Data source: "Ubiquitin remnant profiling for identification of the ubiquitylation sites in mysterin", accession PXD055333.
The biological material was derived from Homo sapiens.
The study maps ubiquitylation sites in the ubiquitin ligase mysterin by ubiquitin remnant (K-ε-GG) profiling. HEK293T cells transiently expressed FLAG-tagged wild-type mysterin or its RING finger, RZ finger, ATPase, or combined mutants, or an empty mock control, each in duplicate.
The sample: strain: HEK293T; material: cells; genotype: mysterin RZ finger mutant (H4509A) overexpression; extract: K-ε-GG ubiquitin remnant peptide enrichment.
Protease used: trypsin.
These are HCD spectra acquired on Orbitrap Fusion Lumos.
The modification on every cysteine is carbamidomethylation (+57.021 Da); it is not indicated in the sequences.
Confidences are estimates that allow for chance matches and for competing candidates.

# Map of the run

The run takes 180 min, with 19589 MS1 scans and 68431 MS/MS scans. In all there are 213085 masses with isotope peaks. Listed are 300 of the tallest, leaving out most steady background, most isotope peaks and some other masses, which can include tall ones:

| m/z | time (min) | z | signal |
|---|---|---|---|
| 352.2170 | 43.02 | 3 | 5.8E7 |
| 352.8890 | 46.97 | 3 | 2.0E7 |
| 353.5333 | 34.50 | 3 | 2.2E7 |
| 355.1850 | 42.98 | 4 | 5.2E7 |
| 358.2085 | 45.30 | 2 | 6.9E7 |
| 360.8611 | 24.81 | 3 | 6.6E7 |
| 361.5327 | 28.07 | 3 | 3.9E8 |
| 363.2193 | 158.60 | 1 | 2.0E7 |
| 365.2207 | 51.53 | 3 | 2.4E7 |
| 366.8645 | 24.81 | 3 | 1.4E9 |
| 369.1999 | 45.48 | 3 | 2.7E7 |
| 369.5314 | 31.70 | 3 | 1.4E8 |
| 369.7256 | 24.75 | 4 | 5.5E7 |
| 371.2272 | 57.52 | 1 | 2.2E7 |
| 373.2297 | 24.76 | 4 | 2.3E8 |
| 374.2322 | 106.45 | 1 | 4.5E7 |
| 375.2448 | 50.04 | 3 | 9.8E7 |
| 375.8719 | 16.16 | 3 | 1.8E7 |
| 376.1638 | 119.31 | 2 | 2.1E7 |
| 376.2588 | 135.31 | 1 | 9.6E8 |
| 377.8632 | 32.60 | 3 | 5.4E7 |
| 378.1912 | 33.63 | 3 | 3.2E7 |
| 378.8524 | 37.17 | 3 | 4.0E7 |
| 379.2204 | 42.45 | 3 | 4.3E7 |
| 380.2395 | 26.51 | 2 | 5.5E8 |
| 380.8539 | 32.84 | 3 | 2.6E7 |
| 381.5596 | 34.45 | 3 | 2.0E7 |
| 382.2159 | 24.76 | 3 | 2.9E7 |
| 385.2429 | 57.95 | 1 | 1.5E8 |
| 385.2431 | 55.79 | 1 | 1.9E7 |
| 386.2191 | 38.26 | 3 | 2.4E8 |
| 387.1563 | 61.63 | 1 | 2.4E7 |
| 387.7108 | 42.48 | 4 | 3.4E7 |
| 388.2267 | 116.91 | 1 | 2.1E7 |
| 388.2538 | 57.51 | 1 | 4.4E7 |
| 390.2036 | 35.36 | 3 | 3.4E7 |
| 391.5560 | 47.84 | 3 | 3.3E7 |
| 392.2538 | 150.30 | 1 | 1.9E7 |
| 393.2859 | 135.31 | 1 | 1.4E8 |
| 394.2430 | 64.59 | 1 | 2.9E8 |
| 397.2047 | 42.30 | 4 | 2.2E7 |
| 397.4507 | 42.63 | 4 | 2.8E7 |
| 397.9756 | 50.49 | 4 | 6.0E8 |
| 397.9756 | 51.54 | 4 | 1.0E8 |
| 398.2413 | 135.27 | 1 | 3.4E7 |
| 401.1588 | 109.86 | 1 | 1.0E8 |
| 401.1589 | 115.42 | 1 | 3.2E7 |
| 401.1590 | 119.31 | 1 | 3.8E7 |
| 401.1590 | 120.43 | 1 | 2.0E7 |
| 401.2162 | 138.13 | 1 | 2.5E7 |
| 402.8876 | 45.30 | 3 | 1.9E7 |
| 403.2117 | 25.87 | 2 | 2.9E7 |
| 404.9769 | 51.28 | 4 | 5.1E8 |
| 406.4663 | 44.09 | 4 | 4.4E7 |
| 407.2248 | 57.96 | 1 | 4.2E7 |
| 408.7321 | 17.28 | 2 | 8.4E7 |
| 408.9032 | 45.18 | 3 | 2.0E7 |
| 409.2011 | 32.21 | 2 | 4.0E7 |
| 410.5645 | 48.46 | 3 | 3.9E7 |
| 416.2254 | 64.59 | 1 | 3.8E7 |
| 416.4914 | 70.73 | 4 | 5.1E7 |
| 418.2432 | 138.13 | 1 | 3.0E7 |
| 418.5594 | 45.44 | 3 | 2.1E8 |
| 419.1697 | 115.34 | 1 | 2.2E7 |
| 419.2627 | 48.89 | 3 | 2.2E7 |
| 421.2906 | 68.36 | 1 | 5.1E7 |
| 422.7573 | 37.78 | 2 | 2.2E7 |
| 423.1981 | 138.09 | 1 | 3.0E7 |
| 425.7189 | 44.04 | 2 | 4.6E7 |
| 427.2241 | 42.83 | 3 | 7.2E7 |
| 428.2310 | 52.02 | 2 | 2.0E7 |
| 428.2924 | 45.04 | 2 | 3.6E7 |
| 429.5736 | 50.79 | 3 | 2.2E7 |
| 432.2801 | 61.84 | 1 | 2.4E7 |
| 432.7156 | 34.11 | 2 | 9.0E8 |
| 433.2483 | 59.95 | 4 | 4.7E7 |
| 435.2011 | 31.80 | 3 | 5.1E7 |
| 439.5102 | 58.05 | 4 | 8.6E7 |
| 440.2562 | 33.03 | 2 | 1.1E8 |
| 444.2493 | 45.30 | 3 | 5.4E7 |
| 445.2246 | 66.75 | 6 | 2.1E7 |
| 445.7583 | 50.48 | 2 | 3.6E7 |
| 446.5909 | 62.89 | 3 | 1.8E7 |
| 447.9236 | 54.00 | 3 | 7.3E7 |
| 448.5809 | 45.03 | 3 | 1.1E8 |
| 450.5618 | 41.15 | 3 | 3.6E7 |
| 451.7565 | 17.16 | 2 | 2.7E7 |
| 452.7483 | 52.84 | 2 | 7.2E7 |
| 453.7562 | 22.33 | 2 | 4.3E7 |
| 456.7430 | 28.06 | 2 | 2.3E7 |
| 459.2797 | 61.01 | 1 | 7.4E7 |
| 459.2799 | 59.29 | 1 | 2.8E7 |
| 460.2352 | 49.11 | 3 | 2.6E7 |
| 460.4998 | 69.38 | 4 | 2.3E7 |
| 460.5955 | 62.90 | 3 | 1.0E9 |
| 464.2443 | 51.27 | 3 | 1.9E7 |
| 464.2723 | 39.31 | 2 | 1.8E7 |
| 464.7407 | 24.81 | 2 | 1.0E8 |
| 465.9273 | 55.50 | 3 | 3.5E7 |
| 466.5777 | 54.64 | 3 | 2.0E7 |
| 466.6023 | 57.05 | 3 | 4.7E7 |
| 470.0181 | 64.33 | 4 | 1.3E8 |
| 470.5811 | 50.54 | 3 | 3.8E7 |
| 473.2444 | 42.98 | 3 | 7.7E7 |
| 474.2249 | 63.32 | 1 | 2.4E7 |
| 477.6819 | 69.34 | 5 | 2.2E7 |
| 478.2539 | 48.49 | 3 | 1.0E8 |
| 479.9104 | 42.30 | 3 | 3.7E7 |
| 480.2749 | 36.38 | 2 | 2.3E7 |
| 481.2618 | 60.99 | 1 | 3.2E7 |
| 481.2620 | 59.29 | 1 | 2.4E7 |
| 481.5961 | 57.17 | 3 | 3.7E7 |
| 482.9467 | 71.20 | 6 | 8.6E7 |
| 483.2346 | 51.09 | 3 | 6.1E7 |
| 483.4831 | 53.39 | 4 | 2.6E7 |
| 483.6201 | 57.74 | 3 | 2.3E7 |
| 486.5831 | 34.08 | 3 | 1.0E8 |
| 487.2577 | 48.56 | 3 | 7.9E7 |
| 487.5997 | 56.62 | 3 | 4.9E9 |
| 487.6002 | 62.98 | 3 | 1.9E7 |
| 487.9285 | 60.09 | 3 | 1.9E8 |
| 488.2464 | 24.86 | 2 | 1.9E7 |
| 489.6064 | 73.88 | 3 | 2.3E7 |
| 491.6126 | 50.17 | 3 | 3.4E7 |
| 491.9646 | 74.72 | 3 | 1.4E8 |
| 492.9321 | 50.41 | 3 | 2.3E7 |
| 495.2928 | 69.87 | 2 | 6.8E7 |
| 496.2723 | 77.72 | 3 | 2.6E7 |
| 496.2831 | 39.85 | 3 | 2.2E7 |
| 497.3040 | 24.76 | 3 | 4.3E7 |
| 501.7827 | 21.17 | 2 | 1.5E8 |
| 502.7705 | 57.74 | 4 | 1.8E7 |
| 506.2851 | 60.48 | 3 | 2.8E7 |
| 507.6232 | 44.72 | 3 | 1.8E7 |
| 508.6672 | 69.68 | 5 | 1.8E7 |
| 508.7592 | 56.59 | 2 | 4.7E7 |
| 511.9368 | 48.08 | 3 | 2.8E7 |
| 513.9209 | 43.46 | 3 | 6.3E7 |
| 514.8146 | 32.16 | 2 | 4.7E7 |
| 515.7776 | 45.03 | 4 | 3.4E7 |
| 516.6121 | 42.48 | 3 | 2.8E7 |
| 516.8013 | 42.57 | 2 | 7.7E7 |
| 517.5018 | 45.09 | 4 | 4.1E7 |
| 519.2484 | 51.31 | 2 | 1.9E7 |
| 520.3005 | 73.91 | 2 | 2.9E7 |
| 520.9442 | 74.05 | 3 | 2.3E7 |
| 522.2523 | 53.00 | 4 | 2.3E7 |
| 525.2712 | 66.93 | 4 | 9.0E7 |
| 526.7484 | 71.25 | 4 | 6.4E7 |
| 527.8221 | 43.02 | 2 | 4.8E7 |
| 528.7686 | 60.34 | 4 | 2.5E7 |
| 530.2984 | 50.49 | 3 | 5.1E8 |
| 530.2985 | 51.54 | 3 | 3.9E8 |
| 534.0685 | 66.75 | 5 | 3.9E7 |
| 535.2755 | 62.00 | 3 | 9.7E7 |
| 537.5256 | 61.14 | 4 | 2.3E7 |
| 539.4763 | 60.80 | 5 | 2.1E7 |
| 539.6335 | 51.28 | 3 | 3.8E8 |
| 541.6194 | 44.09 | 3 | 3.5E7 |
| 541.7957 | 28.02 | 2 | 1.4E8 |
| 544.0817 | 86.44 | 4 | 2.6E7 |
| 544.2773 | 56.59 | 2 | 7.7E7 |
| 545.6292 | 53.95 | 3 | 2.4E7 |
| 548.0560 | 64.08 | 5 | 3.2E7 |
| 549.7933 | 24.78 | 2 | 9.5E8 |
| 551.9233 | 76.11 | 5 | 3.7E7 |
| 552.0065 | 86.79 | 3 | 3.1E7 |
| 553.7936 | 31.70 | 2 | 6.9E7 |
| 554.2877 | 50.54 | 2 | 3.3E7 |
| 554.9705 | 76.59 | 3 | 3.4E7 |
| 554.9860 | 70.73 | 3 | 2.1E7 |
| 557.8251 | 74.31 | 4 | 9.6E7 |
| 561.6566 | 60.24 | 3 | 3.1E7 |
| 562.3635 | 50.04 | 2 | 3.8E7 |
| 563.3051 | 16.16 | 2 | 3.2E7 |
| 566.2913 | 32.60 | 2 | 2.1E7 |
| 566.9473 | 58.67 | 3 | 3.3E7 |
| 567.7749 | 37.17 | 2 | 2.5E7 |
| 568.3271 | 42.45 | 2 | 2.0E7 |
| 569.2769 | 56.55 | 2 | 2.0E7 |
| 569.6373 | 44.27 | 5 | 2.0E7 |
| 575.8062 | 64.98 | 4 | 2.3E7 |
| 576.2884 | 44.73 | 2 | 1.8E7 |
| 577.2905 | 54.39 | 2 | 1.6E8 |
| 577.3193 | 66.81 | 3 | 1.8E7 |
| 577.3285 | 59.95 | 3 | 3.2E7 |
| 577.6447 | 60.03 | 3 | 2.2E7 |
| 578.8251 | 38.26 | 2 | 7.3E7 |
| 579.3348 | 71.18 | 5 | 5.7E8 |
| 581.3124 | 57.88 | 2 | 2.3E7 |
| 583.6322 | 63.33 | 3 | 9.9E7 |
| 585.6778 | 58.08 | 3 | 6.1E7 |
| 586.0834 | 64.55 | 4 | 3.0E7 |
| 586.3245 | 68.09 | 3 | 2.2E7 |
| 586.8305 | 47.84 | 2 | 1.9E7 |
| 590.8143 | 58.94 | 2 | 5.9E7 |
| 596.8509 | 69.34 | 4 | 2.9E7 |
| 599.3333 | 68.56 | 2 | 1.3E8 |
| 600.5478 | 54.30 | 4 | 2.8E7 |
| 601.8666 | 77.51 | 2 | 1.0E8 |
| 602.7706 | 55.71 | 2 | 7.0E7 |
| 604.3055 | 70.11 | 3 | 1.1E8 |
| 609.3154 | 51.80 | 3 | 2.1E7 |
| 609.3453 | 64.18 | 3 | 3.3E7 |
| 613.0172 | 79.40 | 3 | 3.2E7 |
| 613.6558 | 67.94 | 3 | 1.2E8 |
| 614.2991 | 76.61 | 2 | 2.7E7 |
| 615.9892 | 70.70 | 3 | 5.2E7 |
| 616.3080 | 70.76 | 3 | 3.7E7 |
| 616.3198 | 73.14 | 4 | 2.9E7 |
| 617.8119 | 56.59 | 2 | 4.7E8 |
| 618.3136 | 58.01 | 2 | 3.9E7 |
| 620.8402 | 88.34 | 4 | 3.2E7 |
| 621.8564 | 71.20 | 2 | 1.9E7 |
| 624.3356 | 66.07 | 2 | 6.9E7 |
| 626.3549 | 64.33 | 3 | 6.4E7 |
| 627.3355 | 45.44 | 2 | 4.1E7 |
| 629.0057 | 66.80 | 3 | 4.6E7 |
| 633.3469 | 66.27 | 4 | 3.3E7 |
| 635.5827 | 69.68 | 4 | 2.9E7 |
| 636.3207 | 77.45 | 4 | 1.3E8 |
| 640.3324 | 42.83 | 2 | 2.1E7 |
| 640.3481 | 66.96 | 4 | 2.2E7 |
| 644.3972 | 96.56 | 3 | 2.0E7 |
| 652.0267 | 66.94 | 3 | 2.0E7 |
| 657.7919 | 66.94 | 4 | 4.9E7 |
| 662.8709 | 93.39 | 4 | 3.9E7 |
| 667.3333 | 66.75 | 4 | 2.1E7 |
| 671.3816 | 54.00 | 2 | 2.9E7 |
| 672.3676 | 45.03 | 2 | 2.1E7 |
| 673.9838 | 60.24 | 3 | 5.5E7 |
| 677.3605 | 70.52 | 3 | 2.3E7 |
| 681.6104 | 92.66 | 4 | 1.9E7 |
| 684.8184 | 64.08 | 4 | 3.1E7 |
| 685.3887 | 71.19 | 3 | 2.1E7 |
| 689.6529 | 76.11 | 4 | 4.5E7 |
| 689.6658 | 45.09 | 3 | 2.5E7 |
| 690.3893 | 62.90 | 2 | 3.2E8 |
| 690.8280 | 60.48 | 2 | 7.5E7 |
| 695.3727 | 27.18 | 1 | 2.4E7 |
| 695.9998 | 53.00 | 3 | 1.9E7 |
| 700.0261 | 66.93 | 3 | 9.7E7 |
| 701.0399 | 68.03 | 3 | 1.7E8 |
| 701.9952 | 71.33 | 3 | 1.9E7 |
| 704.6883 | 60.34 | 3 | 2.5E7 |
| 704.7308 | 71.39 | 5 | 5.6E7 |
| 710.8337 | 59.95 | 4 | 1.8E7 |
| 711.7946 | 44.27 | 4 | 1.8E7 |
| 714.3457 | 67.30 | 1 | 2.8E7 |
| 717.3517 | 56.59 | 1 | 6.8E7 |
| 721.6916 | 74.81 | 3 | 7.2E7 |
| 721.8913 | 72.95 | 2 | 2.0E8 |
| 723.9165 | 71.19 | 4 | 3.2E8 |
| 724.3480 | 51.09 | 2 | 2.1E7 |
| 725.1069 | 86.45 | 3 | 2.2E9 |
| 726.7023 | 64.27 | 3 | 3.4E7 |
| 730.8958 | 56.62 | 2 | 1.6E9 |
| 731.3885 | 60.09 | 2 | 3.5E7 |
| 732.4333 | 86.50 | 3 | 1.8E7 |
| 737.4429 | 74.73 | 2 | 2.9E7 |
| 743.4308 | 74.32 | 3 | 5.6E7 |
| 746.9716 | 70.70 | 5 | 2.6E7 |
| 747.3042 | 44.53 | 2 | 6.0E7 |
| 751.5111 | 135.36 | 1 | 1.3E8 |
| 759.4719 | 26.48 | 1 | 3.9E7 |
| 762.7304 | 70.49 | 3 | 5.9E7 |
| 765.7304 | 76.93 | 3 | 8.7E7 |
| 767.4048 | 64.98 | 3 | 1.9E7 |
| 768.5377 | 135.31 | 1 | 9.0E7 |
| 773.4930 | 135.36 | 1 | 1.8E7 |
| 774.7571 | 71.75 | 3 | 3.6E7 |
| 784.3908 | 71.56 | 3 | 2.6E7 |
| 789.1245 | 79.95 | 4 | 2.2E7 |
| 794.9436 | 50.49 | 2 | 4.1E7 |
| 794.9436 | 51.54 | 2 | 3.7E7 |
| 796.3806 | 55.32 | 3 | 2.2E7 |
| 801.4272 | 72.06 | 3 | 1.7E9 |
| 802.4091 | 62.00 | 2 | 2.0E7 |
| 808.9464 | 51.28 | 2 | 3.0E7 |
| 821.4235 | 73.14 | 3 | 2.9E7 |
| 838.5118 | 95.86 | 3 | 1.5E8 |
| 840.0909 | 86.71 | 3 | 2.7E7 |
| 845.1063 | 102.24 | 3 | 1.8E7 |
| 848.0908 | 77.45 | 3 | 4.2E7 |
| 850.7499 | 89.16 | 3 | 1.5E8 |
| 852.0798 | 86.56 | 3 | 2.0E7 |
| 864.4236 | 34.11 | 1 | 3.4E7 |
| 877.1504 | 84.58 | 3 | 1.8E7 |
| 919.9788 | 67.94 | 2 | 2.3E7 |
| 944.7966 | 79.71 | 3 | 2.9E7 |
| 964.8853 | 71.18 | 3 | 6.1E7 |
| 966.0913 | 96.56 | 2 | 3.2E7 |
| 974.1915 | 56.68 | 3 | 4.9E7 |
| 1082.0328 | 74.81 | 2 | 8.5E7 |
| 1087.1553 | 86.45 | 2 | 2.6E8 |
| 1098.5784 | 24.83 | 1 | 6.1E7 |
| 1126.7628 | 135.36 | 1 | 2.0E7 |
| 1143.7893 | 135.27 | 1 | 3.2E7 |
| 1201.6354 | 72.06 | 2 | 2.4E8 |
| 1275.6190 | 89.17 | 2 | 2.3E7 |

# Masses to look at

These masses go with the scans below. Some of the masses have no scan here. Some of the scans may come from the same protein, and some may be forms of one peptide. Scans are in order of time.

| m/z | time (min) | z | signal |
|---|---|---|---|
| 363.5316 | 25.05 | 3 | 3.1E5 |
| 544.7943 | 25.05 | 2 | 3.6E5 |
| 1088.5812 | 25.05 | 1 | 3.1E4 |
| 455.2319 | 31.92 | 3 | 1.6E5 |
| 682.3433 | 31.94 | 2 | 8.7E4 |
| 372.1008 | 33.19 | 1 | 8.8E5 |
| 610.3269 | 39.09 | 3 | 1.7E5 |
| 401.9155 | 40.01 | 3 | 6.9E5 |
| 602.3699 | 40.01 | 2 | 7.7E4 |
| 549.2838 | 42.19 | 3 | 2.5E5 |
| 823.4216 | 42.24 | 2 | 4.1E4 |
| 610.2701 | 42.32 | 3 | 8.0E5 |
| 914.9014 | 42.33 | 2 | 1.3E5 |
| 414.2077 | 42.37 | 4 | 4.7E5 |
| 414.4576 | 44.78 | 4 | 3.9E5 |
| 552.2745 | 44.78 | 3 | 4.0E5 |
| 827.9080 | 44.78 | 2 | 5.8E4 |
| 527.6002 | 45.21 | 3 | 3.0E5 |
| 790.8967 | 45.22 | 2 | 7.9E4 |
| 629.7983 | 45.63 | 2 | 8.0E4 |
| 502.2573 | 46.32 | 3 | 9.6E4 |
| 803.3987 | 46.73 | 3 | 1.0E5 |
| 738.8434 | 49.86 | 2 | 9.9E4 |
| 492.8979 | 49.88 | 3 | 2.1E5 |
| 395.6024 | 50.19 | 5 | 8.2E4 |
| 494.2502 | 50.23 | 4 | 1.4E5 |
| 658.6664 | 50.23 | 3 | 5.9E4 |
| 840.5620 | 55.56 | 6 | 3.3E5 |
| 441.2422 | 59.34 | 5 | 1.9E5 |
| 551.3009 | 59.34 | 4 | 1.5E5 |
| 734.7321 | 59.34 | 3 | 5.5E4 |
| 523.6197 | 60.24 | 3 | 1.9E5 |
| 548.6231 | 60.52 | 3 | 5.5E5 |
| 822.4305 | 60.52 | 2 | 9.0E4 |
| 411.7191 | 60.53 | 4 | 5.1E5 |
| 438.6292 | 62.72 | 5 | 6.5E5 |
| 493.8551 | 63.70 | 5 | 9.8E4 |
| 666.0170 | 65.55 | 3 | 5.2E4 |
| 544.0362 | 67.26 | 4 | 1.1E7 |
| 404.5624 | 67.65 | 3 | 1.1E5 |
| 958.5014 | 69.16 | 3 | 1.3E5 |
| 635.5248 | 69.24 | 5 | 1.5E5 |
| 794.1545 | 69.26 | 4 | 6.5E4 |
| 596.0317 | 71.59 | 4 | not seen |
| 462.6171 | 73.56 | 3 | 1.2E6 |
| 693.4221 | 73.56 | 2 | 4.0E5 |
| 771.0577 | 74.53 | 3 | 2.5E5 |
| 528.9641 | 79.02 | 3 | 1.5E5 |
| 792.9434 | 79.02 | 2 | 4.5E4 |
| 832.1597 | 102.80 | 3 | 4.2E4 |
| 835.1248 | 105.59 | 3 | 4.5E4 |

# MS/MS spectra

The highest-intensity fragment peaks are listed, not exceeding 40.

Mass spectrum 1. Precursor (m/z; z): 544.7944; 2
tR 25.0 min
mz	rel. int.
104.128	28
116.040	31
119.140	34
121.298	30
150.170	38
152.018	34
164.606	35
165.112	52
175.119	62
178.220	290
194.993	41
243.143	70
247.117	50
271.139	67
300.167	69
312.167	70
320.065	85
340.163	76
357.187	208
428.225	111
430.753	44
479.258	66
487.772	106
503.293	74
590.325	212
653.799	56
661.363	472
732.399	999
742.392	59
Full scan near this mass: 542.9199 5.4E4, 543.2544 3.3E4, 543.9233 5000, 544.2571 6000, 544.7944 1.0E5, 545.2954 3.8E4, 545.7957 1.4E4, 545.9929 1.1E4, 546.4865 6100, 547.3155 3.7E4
Peak labels: y1 175.119 | y4-H2O^2 243.143 | b2-NH3 340.163 | b2 357.187 | b3 428.225 | y8-NH3^2 479.258 | y8^2 487.772 | y4 503.293 | y5 590.325 | y6 661.363 | y7 732.399
Candidate: NK(gg)AASSIQR
Assignment confidence: almost certain, 99%
Lower-ranked matches: -

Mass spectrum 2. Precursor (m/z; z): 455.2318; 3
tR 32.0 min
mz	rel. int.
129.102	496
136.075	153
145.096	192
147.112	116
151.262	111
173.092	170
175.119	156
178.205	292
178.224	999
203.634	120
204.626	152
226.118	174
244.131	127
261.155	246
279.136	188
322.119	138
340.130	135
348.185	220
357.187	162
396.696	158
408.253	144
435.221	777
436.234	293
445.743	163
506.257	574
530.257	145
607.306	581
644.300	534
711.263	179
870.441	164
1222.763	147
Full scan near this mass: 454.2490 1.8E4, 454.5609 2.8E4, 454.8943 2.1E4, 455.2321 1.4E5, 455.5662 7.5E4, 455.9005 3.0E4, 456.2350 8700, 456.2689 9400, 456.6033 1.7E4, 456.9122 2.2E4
Peak labels: y1-H2O 129.102 | internal TA-CO 145.096 | y1 147.112 | internal TA 173.092 | y2-NH3 244.131 | y2 261.155 | y3 348.185 | b2 357.187 | y4 435.221 | y5 506.257 | internal K(gg)TGE 530.257 | y6 607.306 | b5 644.300
Candidate: NK(gg)TGEITASSNK
Assignment confidence: almost certain, 99%
Lower-ranked matches: -

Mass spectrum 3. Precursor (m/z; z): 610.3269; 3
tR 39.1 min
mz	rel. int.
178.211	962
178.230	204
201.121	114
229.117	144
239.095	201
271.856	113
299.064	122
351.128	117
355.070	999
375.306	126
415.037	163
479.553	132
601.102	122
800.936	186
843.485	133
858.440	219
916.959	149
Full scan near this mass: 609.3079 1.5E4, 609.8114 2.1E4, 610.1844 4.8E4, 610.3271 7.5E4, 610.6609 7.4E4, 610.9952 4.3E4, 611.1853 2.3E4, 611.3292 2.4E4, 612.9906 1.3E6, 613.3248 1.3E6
Peak labels: none made
Candidate: not identified

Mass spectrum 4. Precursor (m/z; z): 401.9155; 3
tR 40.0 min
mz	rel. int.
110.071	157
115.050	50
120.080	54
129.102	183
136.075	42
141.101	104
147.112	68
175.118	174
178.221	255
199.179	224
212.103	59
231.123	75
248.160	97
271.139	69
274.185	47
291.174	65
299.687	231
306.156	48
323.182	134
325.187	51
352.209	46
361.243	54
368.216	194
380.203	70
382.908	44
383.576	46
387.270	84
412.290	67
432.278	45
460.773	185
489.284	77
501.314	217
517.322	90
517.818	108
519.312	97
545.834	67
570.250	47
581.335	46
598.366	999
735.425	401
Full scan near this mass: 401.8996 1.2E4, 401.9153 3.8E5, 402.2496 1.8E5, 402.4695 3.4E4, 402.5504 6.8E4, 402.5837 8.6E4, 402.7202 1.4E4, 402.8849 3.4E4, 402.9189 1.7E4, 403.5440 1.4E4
Peak labels: immonium H 110.071 | y1 175.118 | a2 199.179 | internal PN 212.103 | y2 274.185 | y5-NH3^2 291.174 | y5^2 299.687 | internal PNI 325.187 | internal K(gg)H-CO 352.209 | y6^2 368.216 | internal K(gg)H 380.203 | y3 387.270 | y7^2 489.284 | y4 501.314 | y5-NH3 581.335 | y5 598.366 | y6 735.425
Candidate: LLK(gg)HPNIVR
Assignment confidence: almost certain, 99%
Lower-ranked matches: -

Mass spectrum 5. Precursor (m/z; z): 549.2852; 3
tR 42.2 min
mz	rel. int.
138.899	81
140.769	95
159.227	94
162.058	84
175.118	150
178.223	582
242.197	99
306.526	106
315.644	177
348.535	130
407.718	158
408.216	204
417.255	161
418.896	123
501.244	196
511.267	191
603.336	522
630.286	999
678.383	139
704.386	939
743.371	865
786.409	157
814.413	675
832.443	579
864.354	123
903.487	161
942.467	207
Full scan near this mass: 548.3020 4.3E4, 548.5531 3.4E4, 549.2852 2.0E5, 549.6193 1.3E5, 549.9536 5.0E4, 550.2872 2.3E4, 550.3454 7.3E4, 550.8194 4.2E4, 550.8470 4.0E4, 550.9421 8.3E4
Peak labels: y1 175.118 | b5^2 315.644 | y5-H2O^2 407.718 | y5-NH3^2 408.216 | y2 417.255 | b4 501.244 | y3 603.336 | b5 630.286 | y4 704.386 | b6 743.371 | a7 786.409 | b7 814.413 | y5 832.443 | y6 903.487 | b8 942.467
Candidate: TRNEELAQTWK(gg)R
Assignment confidence: almost certain, 99%
Lower-ranked matches: -

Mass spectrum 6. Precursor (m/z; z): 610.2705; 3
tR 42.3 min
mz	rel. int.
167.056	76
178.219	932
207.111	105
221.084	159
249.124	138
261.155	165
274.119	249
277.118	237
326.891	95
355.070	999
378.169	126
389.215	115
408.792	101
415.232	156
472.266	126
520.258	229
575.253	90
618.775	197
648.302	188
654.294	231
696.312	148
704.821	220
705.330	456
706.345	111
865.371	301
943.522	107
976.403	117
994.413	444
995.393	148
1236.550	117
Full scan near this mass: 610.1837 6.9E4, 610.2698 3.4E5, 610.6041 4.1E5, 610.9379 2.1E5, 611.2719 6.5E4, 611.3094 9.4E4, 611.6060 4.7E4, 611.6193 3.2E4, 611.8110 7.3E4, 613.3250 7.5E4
Peak labels: internal FE-CO 249.124 | y2 261.155 | b3-H2O 274.119 | internal FE 277.118 | internal FET 378.169 | y3 389.215 | internal TAK(gg) 415.232 | y4 520.258 | b6-H2O 575.253 | y9^2 618.775 | y5 648.302 | y10^2 654.294 | y11-NH3^2 696.312 | y11^2 704.821 | y6 705.330 | y7 865.371 | y8-H2O 976.403 | y8 994.413 | y9 1236.550
Candidate: GSFETAK(gg)ECGQMQNK
Assignment confidence: almost certain, 99%
Lower-ranked matches: -

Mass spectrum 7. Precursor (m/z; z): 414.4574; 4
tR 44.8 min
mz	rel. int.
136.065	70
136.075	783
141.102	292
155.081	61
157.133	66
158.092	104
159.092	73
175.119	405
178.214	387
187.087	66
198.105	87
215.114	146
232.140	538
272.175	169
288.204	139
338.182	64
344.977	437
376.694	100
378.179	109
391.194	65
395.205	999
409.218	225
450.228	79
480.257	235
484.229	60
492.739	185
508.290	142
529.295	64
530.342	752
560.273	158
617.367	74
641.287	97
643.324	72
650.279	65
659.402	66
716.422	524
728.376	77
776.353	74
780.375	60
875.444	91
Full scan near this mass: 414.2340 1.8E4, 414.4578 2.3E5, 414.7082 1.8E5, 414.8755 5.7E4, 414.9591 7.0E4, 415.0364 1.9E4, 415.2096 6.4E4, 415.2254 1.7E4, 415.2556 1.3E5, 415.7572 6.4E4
Peak labels: immonium Y 136.075 | y1-NH3 158.092 | y1 175.119 | y3^2 198.105 | y2-NH3 215.114 | y2 232.140 | y3-NH3 378.179 | y3 395.205 | b8-NH3^2 484.229 | b8^2 492.739 | y4 508.290 | b5 643.324 | y6 728.376 | b6 780.375 | y7 875.444
Candidate: K(gg)TGNQHFGYLYGR
Assignment confidence: almost certain, 99%
Lower-ranked matches: -

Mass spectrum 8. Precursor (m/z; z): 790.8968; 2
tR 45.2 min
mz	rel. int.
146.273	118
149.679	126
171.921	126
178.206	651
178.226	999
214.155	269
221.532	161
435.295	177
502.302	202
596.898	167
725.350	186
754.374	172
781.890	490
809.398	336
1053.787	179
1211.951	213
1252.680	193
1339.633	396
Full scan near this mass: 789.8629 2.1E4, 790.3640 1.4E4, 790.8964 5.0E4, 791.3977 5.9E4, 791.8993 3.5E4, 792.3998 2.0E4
Peak labels: a2 214.155 | y5 502.302 | b6-H2O 754.374 | prec-H2O^2 781.890 | y7 809.398 | y11 1339.633
Candidate: QISSNK(gg)CFGGLQK
Assignment confidence: highly likely, 90%
Lower-ranked matches: -

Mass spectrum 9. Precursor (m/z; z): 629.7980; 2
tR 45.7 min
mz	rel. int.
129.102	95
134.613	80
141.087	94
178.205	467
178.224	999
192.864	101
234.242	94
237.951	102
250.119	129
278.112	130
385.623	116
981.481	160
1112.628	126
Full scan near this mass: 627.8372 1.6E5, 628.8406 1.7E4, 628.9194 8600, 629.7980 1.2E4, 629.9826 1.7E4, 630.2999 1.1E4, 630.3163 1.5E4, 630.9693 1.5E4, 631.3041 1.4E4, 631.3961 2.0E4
Peak labels: y1-H2O 129.102 | a2 250.119 | b2 278.112 | y7 981.481
Candidate: NYFAK(gg)VDCK
Assignment confidence: about even, 55%
Lower-ranked matches: -

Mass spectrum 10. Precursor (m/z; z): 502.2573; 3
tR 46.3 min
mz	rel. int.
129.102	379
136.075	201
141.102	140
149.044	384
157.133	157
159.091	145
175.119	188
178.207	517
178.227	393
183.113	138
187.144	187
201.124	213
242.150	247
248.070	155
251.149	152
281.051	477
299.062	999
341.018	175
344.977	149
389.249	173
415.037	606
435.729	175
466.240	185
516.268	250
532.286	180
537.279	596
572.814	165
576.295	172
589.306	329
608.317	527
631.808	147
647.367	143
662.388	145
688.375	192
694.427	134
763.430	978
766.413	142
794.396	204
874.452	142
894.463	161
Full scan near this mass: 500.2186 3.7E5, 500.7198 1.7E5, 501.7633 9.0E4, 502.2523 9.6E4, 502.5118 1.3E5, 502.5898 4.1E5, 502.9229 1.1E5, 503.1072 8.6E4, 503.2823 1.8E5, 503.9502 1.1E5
Peak labels: y1-H2O 129.102 | b2 248.070 | y2 389.249 | y7^2 516.268 | y8^2 572.814 | y5 766.413 | y6 894.463
Candidate: SCLLHQFTEK(gg)K
Assignment confidence: highly likely, 85%
Lower-ranked matches: -

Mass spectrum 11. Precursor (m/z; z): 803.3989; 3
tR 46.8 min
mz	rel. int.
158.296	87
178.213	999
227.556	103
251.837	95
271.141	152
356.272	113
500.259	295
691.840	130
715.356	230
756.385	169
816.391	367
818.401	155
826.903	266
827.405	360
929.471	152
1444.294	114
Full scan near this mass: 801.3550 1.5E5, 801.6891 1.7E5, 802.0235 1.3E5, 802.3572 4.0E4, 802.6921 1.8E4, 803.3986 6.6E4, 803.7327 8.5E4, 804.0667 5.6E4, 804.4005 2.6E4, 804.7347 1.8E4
Peak labels: y4 500.259 | y6 715.356 | b6 756.385 | y7 816.391 | y15-NH3^2 818.401 | y15^2 826.903 | y15^2 isotope 827.405 | y8 929.471
Candidate: SK(gg)PVETPPEQNGTLTSQPNNR
Assignment confidence: highly likely, 90%
Lower-ranked matches: -

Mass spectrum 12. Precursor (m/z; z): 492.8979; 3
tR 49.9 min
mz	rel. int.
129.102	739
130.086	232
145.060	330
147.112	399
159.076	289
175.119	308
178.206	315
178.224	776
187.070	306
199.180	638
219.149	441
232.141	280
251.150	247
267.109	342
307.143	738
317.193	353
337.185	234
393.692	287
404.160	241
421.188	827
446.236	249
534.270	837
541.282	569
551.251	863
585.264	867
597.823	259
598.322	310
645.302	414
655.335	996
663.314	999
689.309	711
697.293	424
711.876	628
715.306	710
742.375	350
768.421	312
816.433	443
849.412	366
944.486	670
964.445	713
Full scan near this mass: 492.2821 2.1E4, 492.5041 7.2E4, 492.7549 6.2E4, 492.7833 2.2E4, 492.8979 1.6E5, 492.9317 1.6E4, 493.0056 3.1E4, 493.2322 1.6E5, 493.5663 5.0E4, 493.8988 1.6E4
Peak labels: y1-H2O 129.102 | y1-NH3 130.086 | y1 147.112 | a2 219.149 | internal EH 267.109 | y2 307.143 | y3-NH3 404.160 | y3 421.188 | y4 534.270 | y9^2 551.251 | y5-H2O 645.302 | y5 663.314 | y11^2 689.309 | b6-H2O 697.293 | b6 715.306 | y7 849.412 | y8 964.445
Candidate: VFEHDSVELNCK
Assignment confidence: almost certain, 99%
Lower-ranked matches: -

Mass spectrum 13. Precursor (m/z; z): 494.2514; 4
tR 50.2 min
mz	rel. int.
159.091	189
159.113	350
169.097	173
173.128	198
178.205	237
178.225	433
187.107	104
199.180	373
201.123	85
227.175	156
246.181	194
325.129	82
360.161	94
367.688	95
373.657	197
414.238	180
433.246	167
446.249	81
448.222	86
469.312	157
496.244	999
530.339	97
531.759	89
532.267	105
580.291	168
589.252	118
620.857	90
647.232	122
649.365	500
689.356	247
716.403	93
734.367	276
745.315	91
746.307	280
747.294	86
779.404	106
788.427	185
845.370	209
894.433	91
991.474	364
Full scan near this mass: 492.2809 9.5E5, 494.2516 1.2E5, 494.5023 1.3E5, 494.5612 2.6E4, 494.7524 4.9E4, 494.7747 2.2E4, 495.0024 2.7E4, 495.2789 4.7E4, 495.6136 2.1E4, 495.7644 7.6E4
Peak labels: immonium W 159.091 | internal PA 169.097 | y3^2 173.128 | a2 199.180 | b2 227.175 | y2 246.181 | b6-NH3^2 448.222 | b3 469.312 | y8^2 496.244 | y9^2 531.759 | b8-NH3^2 532.267 | y10^2 580.291 | internal K(gg)WC 589.252 | internal PDCHH 647.232 | internal PDCHHV 746.307 | y6 779.404 | y7 894.433 | y8 991.474
Candidate: LLK(gg)WCPAPDCHHVVK
Assignment confidence: almost certain, 99%
Lower-ranked matches: -

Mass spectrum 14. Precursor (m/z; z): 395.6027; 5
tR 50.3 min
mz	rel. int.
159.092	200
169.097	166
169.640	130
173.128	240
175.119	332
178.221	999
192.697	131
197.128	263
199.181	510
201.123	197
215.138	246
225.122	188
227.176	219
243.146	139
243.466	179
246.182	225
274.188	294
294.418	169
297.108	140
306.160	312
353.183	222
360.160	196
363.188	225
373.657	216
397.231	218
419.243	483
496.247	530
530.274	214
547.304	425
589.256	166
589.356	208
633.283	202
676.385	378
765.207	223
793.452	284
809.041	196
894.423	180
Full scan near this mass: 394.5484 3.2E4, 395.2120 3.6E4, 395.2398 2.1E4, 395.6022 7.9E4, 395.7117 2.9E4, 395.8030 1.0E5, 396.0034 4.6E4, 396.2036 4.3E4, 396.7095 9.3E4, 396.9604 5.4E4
Same neutral mass as scan 13, at another charge and at about the same time. The peaks in common include that scan's b2, y2, y3^2, y7 and y8^2.
Peak labels: immonium W 159.092 | y3^2 173.128 | a2 199.181 | b2 227.176 | y2 246.182 | y8^2 496.247 | internal K(gg)WC 589.256 | y7 894.423
Candidate: LLK(gg)WCPAPDCHHVVK
Assignment confidence: highly likely, 90%
Lower-ranked matches: -

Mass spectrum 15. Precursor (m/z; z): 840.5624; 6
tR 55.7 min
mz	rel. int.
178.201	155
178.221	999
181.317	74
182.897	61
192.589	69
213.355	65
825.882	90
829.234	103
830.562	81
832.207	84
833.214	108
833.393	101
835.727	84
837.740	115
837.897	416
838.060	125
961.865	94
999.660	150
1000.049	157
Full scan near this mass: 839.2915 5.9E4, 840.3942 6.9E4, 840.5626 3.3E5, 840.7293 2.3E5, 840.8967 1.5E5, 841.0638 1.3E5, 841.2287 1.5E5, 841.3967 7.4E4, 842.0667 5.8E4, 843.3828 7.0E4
Peak labels: none made
Candidate: no confident match

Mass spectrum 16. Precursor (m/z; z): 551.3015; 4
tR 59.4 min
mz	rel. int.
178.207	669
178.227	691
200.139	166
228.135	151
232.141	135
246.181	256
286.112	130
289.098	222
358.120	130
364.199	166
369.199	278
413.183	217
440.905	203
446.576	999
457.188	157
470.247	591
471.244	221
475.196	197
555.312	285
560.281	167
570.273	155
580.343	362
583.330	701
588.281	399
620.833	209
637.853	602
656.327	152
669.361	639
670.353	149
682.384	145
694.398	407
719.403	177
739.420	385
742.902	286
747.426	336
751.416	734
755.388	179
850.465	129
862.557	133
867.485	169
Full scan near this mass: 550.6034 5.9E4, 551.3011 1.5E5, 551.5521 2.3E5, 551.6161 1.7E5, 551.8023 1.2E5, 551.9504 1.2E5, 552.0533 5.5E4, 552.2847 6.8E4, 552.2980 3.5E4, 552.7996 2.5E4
Peak labels: y2 246.181 | b4-H2O 457.188 | b4 475.196 | b5-H2O 570.273 | y9^2 580.343 | b5 588.281 | y10^2 637.853 | y11^2 694.398 | y12-NH3^2 742.902 | y6 747.426 | y12^2 751.416
Candidate: VCQSLINLDGK(gg)LHQHVVK
Assignment confidence: highly likely, 90%
Lower-ranked matches: -

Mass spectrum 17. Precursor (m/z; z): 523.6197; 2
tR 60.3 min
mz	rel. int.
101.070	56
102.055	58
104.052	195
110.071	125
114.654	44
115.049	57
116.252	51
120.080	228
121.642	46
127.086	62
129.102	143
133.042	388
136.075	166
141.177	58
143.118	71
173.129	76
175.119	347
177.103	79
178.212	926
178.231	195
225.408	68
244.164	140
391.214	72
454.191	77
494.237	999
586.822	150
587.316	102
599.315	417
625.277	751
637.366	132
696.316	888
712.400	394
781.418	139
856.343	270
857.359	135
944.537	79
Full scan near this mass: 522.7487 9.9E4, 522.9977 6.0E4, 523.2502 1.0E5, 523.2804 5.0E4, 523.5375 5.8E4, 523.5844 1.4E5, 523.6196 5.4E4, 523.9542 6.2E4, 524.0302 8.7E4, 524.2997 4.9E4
Peak labels: none made
Candidate: no peptide assigned

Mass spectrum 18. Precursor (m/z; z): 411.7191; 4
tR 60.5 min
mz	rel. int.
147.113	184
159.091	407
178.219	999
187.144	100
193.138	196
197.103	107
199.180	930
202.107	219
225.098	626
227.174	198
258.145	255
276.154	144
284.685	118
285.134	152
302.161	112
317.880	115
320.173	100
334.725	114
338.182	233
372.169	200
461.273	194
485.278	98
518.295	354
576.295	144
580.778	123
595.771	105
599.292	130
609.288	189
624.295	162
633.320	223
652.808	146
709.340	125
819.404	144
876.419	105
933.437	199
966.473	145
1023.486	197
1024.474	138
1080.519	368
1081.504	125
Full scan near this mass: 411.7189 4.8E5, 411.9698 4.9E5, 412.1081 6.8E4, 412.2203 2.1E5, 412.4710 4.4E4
Peak labels: y1 147.113 | immonium W 159.091 | internal SH-CO 197.103 | a2 199.180 | internal SH 225.098 | b2 227.174 | y2-H2O 258.145 | y2 276.154 | internal HF 285.134 | internal LSH-H2O 320.173 | internal LSH 338.182 | internal SHF 372.169 | y3 518.295 | y8^2 609.288 | y4 633.320 | y9^2 652.808 | y10^2 709.340 | y5 819.404 | y6 933.437 | y7 1080.519
Candidate: ILLSHFNWDK(gg)EK
Assignment confidence: almost certain, 99%
Lower-ranked matches: -

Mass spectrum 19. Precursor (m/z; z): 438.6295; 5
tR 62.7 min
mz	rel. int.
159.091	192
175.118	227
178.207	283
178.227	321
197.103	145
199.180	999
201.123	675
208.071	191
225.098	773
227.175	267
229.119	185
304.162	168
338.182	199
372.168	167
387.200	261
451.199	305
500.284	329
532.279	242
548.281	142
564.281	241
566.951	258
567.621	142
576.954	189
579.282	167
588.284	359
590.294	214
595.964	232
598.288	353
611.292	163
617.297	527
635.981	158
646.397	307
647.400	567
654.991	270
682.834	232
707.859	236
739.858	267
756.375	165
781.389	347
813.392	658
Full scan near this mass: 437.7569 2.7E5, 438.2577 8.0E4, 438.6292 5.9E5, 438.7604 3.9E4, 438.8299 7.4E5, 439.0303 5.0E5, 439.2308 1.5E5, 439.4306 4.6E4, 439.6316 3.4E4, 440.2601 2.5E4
Peak labels: immonium W 159.091 | y1 175.118 | internal SH-CO 197.103 | a2 199.180 | internal LS 201.123 | internal SH 225.098 | b2 227.175 | y2 304.162 | internal LSH 338.182 | internal SHF 372.168 | y3-CH4SO 387.200 | y3 451.199 | y4-CH4SO 500.284 | y7^2 532.279 | y4 564.281 | y12^3 588.284 | y13^3 617.297 | y14^3 654.991 | y9^2 682.834 | y10-CH4SO^2 707.859 | y10^2 739.858 | y11-CH4SO^2 781.389 | y11^2 813.392
Candidate: ILLSHFNWDKEK(gg)LM(ox)ER
Assignment confidence: more likely than not, 65%
Lower-ranked matches: ILLSHFNWDK(gg)EKLM(ox)ER (less likely, 35%)

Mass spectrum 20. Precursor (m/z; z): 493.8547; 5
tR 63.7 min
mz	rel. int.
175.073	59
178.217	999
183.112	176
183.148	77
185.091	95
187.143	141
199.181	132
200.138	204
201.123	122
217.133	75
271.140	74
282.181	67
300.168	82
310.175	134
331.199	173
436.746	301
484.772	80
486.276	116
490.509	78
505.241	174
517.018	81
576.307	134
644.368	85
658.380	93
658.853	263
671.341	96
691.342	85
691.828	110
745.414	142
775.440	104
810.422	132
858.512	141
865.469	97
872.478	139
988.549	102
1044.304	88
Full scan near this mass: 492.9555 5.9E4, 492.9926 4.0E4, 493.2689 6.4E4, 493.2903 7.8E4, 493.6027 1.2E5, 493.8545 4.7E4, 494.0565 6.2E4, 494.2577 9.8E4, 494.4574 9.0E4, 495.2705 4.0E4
Peak labels: y3 331.199 | y9^2 436.746 | y10^2 486.276 | b5 505.241 | y8 775.440 | y9 872.478
Candidate: KGFGDPFSGK(gg)DPFVPSSAAKPSK
Assignment confidence: about even, 40%
Lower-ranked matches: K(gg)GFGDPFSGKDPFVPSSAAKPSK (less likely, 20%)

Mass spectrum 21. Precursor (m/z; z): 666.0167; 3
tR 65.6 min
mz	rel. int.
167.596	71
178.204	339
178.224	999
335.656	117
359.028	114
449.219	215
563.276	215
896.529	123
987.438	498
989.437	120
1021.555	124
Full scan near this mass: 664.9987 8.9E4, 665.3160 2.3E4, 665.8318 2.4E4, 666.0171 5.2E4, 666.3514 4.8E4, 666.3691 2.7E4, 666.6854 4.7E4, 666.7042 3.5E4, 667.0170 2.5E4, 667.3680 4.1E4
Peak labels: b7 896.529 | y8 987.438
Candidate: IAK(gg)EIQVIPLQRDDED
Assignment confidence: about even, 60%
Lower-ranked matches: -

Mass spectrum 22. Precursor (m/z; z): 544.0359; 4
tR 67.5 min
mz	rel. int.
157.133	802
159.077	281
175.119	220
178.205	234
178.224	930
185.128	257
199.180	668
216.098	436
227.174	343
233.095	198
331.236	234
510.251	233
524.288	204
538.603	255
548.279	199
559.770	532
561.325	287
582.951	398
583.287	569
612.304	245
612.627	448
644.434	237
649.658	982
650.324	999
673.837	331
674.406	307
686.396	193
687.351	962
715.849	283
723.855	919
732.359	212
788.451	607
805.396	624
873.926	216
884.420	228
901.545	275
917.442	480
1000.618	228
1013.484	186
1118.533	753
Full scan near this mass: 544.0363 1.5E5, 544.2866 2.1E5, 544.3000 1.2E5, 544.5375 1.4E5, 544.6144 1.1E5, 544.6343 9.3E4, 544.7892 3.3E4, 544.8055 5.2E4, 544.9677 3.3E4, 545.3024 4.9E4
Against scan 18, the neutral mass is about 529.27 Da heavier. Recurring here: that scan's b2. Moved by the same mass, divided by the ion's charge: that scan's y8^2 to 873.926 (y12^2 here), y9^2 to 917.442 (y13^2 here).
Peak labels: y1 175.119 | a2 199.180 | b2 227.174 | y7^2 524.288 | y12^3 582.951 | y12^3 isotope 583.287 | y14^3 649.658 | y15^3 687.351 | y11^2 805.396 | y12^2 873.926 | y13^2 917.442
Candidate: ILLSHFNWDK(gg)EKLMER
Assignment confidence: about even, 55%
Lower-ranked matches: ILLSHFNWDKEK(gg)LMER (about even, 45%)

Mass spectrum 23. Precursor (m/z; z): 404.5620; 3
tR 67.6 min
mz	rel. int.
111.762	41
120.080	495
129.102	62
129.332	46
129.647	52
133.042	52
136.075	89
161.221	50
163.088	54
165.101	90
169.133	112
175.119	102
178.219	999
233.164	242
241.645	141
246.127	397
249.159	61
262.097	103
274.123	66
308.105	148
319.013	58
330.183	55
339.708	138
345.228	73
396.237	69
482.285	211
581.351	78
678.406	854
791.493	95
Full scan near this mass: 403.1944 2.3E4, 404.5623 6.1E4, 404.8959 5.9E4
Peak labels: immonium F 120.080 | immonium C(cam) 133.042 | y1 175.119 | a2 233.164 | y4^2 241.645 | internal CI-CO 246.127 | internal CI 274.123 | internal FC 308.105 | y6^2 339.708 | y3 345.228 | y4 482.285 | y5 581.351 | y6 678.406 | y7 791.493
Candidate: LFCIPVHGIR
Assignment confidence: almost certain, 99%
Lower-ranked matches: -

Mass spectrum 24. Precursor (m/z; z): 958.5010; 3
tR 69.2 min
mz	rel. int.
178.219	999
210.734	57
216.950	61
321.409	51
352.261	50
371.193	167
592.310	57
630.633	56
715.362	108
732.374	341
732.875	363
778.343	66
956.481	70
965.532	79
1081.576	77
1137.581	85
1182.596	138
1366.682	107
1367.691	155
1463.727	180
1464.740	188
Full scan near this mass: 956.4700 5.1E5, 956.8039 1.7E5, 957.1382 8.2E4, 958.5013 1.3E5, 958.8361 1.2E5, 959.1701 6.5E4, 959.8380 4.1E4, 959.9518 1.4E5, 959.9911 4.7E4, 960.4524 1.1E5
Peak labels: b3 371.193 | y7 715.362 | y14^2 732.374 | y14^2 isotope 732.875 | b9 1081.576 | y20-NH3^2 1137.581 | y11 1182.596 | y13 1366.682 | y13 isotope 1367.691 | y14 1463.727 | y14 isotope 1464.740
Candidate: LEQLVQEQLK(gg)SPPSPELQGPPSTEK
Assignment confidence: highly likely, 90%
Lower-ranked matches: -

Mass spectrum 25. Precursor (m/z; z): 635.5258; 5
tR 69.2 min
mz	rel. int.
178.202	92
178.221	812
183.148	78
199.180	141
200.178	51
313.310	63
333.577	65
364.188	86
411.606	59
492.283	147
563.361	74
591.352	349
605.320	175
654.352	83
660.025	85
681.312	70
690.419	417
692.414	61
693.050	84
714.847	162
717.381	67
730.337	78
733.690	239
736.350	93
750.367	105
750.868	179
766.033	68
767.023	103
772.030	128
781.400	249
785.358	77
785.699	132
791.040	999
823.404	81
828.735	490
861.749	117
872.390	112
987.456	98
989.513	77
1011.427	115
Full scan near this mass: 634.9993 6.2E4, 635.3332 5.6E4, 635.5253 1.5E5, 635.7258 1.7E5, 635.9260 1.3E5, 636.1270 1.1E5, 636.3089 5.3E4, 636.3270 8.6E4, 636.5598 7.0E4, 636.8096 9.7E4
Peak labels: a2 200.178 | internal VTY 364.188 | b4 492.283 | b5 591.352 | y4 605.320 | b6 690.419 | y10^2 714.847 | y17^3 733.690 | y5 736.350 | y11^2 750.367 | y11^2 isotope 750.868 | y18^3 772.030 | b14^2 781.400 | y19^3 791.040 | y20^3 828.735 | y21^3 861.749 | y7 987.456
Candidate: KVTYVVIGDGRDEEIAAK(gg)QHNMPFWR
Assignment confidence: highly likely, 90%
Lower-ranked matches: -

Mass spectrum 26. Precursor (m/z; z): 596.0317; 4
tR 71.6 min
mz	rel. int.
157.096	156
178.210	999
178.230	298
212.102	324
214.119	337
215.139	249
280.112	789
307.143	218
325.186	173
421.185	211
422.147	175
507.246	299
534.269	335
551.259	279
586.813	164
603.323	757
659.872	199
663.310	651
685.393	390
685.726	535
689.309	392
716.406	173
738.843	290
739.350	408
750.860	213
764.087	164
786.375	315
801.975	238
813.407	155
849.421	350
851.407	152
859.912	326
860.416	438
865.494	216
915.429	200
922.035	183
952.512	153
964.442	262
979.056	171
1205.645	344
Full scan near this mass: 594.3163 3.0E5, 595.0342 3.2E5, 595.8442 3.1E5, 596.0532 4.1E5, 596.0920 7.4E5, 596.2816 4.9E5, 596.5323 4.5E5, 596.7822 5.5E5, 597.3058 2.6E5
Compared with scan 12, the neutral mass is about 904.43 Da heavier. Shared peaks include scan 12's y2, y3, y4, y5, y7, y8, y9^2 and y11^2.
Peak labels: a2 280.112 | y2 307.143 | y3 421.185 | b4 422.147 | y4 534.269 | y9^2 551.259 | y5 663.310 | y11^2 689.309 | y12^2 738.843 | y12^2 isotope 739.350 | y7 849.421 | y13-NH3^2 851.407 | b14^2 859.912 | b14^2 isotope 860.416 | b15-H2O^2 915.429 | y8 964.442
Candidate: CFGGLQK(gg)VFEHDSVELNCK
Assignment confidence: almost certain, 99%
Lower-ranked matches: -

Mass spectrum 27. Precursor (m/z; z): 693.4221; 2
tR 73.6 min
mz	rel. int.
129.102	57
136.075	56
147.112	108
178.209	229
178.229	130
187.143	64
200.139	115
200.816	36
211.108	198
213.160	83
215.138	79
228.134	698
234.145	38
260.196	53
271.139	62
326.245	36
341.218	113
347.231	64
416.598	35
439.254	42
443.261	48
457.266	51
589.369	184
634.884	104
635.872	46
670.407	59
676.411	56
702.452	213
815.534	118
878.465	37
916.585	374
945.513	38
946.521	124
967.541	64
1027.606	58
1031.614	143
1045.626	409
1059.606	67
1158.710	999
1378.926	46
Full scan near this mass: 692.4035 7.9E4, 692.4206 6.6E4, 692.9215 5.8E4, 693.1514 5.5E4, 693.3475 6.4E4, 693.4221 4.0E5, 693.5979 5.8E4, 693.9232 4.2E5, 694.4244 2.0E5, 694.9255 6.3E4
Peak labels: y1-H2O 129.102 | y1 147.112 | internal TI-CO 187.143 | a2 200.139 | b2-NH3 211.108 | internal TI 215.138 | b2 228.134 | y2 260.196 | b3 341.218 | y3 347.231 | internal IK(gg)S 443.261 | internal LETI 457.266 | y4 589.369 | y10-H2O^2 634.884 | y5 702.452 | y6 815.534 | y7 916.585 | y8-H2O 1027.606 | y8 1045.626 | y9 1158.710
Candidate: VQLETIIK(gg)SLK
Assignment confidence: almost certain, 99%
Lower-ranked matches: -

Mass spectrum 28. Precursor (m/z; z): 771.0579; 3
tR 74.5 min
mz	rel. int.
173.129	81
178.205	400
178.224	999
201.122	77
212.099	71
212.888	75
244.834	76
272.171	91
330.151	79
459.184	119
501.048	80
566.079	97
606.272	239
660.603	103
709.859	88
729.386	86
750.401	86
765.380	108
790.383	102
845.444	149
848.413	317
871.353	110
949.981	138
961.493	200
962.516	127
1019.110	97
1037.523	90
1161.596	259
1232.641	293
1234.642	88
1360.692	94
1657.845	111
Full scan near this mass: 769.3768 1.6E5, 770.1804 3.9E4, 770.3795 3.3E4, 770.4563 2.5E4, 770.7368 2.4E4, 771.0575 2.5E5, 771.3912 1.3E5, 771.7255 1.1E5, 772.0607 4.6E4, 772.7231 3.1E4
Peak labels: b4-NH3 459.184 | y5 606.272 | prec-NH3^3 765.380 | y6 848.413 | y7 961.493 | y9 1161.596 | y10 1232.641 | y11 1360.692
Candidate: QAEFFLSQQASLLK(gg)NDETK
Assignment confidence: highly likely, 90%
Lower-ranked matches: -

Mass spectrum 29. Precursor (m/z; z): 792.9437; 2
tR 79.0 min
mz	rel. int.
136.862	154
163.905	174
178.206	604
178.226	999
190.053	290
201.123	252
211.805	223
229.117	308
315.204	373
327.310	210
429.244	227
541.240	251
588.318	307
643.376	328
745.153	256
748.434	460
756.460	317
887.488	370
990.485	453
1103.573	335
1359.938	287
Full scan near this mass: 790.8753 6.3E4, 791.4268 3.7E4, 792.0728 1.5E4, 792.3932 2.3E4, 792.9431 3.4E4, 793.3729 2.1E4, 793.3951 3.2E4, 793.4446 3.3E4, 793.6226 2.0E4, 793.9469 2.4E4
Peak labels: a2 201.123 | b2 229.117 | y3 315.204 | y4 429.244 | internal K(gg)MLT 588.318 | y6 643.376 | y7 756.460 | y8 887.488
Candidate: DLINK(gg)MLTINPAK
Assignment confidence: almost certain, 99%
Lower-ranked matches: -

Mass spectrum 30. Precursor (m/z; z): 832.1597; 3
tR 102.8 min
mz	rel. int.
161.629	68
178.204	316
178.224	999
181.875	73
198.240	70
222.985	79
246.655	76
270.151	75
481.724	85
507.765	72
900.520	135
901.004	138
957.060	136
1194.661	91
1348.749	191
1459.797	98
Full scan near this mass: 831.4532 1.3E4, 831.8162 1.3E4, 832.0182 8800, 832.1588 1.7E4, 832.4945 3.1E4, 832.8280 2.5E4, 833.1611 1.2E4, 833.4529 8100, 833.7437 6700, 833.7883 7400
Peak labels: y15^2 900.520 | y16^2 957.060 | y9 1194.661 | y11 1348.749 | y12-NH3 1459.797
Candidate: LNQLLLPLLQGPDITLSK(gg)LYK
Assignment confidence: about even, 40%
Lower-ranked matches: LNQLLLPLLQGPDITLSKLYK(gg) (less likely, 20%)

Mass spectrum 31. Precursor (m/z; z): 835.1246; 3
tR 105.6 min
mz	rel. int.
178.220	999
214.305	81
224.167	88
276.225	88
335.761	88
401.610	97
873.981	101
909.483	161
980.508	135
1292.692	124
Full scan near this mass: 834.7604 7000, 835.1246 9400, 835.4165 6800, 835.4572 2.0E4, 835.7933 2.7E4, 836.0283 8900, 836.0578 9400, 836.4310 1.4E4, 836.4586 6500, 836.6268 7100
Peak labels: y14^2 873.981 | y6 909.483 | y7 980.508 | y10 1292.692
Candidate: SSSPTIALPMLLQALALSK(gg)EYR
Assignment confidence: about even, 60%
Lower-ranked matches: -

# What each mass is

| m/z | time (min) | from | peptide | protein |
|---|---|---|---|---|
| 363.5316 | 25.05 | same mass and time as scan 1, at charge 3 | NK(gg)AASSIQR | ALG10 (or a close relative) |
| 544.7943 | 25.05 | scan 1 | NK(gg)AASSIQR | ALG10 (or a close relative) |
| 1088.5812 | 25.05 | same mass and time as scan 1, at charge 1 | NK(gg)AASSIQR | ALG10 (or a close relative) |
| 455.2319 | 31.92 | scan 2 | NK(gg)TGEITASSNK | NPLOC4 |
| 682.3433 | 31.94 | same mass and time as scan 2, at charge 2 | NK(gg)TGEITASSNK | NPLOC4 |
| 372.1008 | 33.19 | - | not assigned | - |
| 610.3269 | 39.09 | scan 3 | not assigned | - |
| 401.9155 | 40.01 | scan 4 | LLK(gg)HPNIVR | CAMK2D (or a close relative) |
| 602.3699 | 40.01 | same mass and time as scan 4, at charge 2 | LLK(gg)HPNIVR | CAMK2D (or a close relative) |
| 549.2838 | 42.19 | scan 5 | TRNEELAQTWK(gg)R | NPLOC4 |
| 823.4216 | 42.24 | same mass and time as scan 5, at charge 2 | TRNEELAQTWK(gg)R | NPLOC4 |
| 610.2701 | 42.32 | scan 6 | GSFETAK(gg)ECGQMQNK | UBXN7 |
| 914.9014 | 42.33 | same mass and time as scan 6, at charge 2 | GSFETAK(gg)ECGQMQNK | UBXN7 |
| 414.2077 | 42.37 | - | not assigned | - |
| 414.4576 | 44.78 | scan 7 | K(gg)TGNQHFGYLYGR | NPLOC4 |
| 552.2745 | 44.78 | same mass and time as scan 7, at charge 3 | K(gg)TGNQHFGYLYGR | NPLOC4 |
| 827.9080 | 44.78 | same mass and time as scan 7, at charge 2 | K(gg)TGNQHFGYLYGR | NPLOC4 |
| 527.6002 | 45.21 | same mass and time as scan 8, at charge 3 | QISSNK(gg)CFGGLQK | ESD |
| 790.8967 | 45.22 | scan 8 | QISSNK(gg)CFGGLQK | ESD |
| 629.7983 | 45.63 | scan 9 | NYFAK(gg)VDCK (uncertain) | ANAPC5, if the peptide is right |
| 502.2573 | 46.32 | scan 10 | SCLLHQFTEK(gg)K | RAB14 |
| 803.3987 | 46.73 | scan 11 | SK(gg)PVETPPEQNGTLTSQPNNR | SNAP29 |
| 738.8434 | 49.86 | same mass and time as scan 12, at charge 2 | VFEHDSVELNCK | ESD |
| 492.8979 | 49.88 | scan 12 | VFEHDSVELNCK | ESD |
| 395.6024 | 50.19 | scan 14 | LLK(gg)WCPAPDCHHVVK | ARIH1 |
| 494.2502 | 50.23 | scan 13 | LLK(gg)WCPAPDCHHVVK | ARIH1 |
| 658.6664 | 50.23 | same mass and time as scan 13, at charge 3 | LLK(gg)WCPAPDCHHVVK | ARIH1 |
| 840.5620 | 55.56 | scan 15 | not assigned | - |
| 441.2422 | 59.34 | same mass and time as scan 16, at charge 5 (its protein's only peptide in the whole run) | VCQSLINLDGK(gg)LHQHVVK | PIP4P2 (rests on one peptide) |
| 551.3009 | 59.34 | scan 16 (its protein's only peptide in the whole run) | VCQSLINLDGK(gg)LHQHVVK | PIP4P2 (rests on one peptide) |
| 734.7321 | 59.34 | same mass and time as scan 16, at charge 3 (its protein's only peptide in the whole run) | VCQSLINLDGK(gg)LHQHVVK | PIP4P2 (rests on one peptide) |
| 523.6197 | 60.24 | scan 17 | not assigned | - |
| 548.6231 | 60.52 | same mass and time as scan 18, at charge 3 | ILLSHFNWDK(gg)EK | ARIH1 |
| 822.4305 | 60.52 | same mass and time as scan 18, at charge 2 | ILLSHFNWDK(gg)EK | ARIH1 |
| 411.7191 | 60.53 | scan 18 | ILLSHFNWDK(gg)EK | ARIH1 |
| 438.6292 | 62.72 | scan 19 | ILLSHFNWDKEK(gg)LM(ox)ER (site uncertain) | ARIH1 |
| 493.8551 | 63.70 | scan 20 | KGFGDPFSGK(gg)DPFVPSSAAKPSK (only a guess) | EPS15L1, if the peptide is right |
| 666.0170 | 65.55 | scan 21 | IAK(gg)EIQVIPLQRDDED (uncertain) | IMPA1, if the peptide is right |
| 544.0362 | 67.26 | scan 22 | ILLSHFNWDK(gg)EKLMER (site uncertain) | ARIH1 |
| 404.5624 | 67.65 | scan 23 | LFCIPVHGIR | IMPA1 |
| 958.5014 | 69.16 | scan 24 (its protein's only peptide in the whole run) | LEQLVQEQLK(gg)SPPSPELQGPPSTEK | BCL2L12 (rests on one peptide) |
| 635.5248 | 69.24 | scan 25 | KVTYVVIGDGRDEEIAAK(gg)QHNMPFWR | EYA3 |
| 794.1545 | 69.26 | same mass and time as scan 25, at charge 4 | KVTYVVIGDGRDEEIAAK(gg)QHNMPFWR | EYA3 |
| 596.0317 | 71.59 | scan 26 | CFGGLQK(gg)VFEHDSVELNCK | ESD |
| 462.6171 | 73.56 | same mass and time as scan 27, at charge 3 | VQLETIIK(gg)SLK | EPS15L1 |
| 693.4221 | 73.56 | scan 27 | VQLETIIK(gg)SLK | EPS15L1 |
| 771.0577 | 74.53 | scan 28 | QAEFFLSQQASLLK(gg)NDETK | ANAPC5 |
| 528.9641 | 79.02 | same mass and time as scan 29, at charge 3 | DLINK(gg)MLTINPAK | CAMK2D |
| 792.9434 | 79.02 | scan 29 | DLINK(gg)MLTINPAK | CAMK2D |
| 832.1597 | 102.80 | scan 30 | LNQLLLPLLQGPDITLSK(gg)LYK (only a guess) | ANAPC5, if the peptide is right |
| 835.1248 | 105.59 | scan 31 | SSSPTIALPMLLQALALSK(gg)EYR (uncertain) | ANAPC5, if the peptide is right |

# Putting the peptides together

- Scans 2, 5 and 7: 3 peptides of Nuclear protein localization protein 4 homolog (NPLOC4, Q8TAT6). These scans cover residues 51-62, 243-255 and 534-545 of its 608 residues.
- Scans 4 and 29: 2 peptides of Calcium/calmodulin-dependent protein kinase type II subunit delta (CAMK2D, Q13557). These scans cover residues 67-75 and 247-259 of its 499 residues. 1 of the peptides could also come from a close relative.
- Scans 8, 12 and 26: 3 peptides of S-formylglutathione hydrolase (ESD, P10768). These scans cover residues 5-29 of its 282 residues.
- Scans 13, 14, 18, 19 and 22: 3 peptides of E3 ubiquitin-protein ligase ARIH1 (ARIH1, Q9Y4X5). These scans cover residues 133-148 and 272-286 of its 557 residues.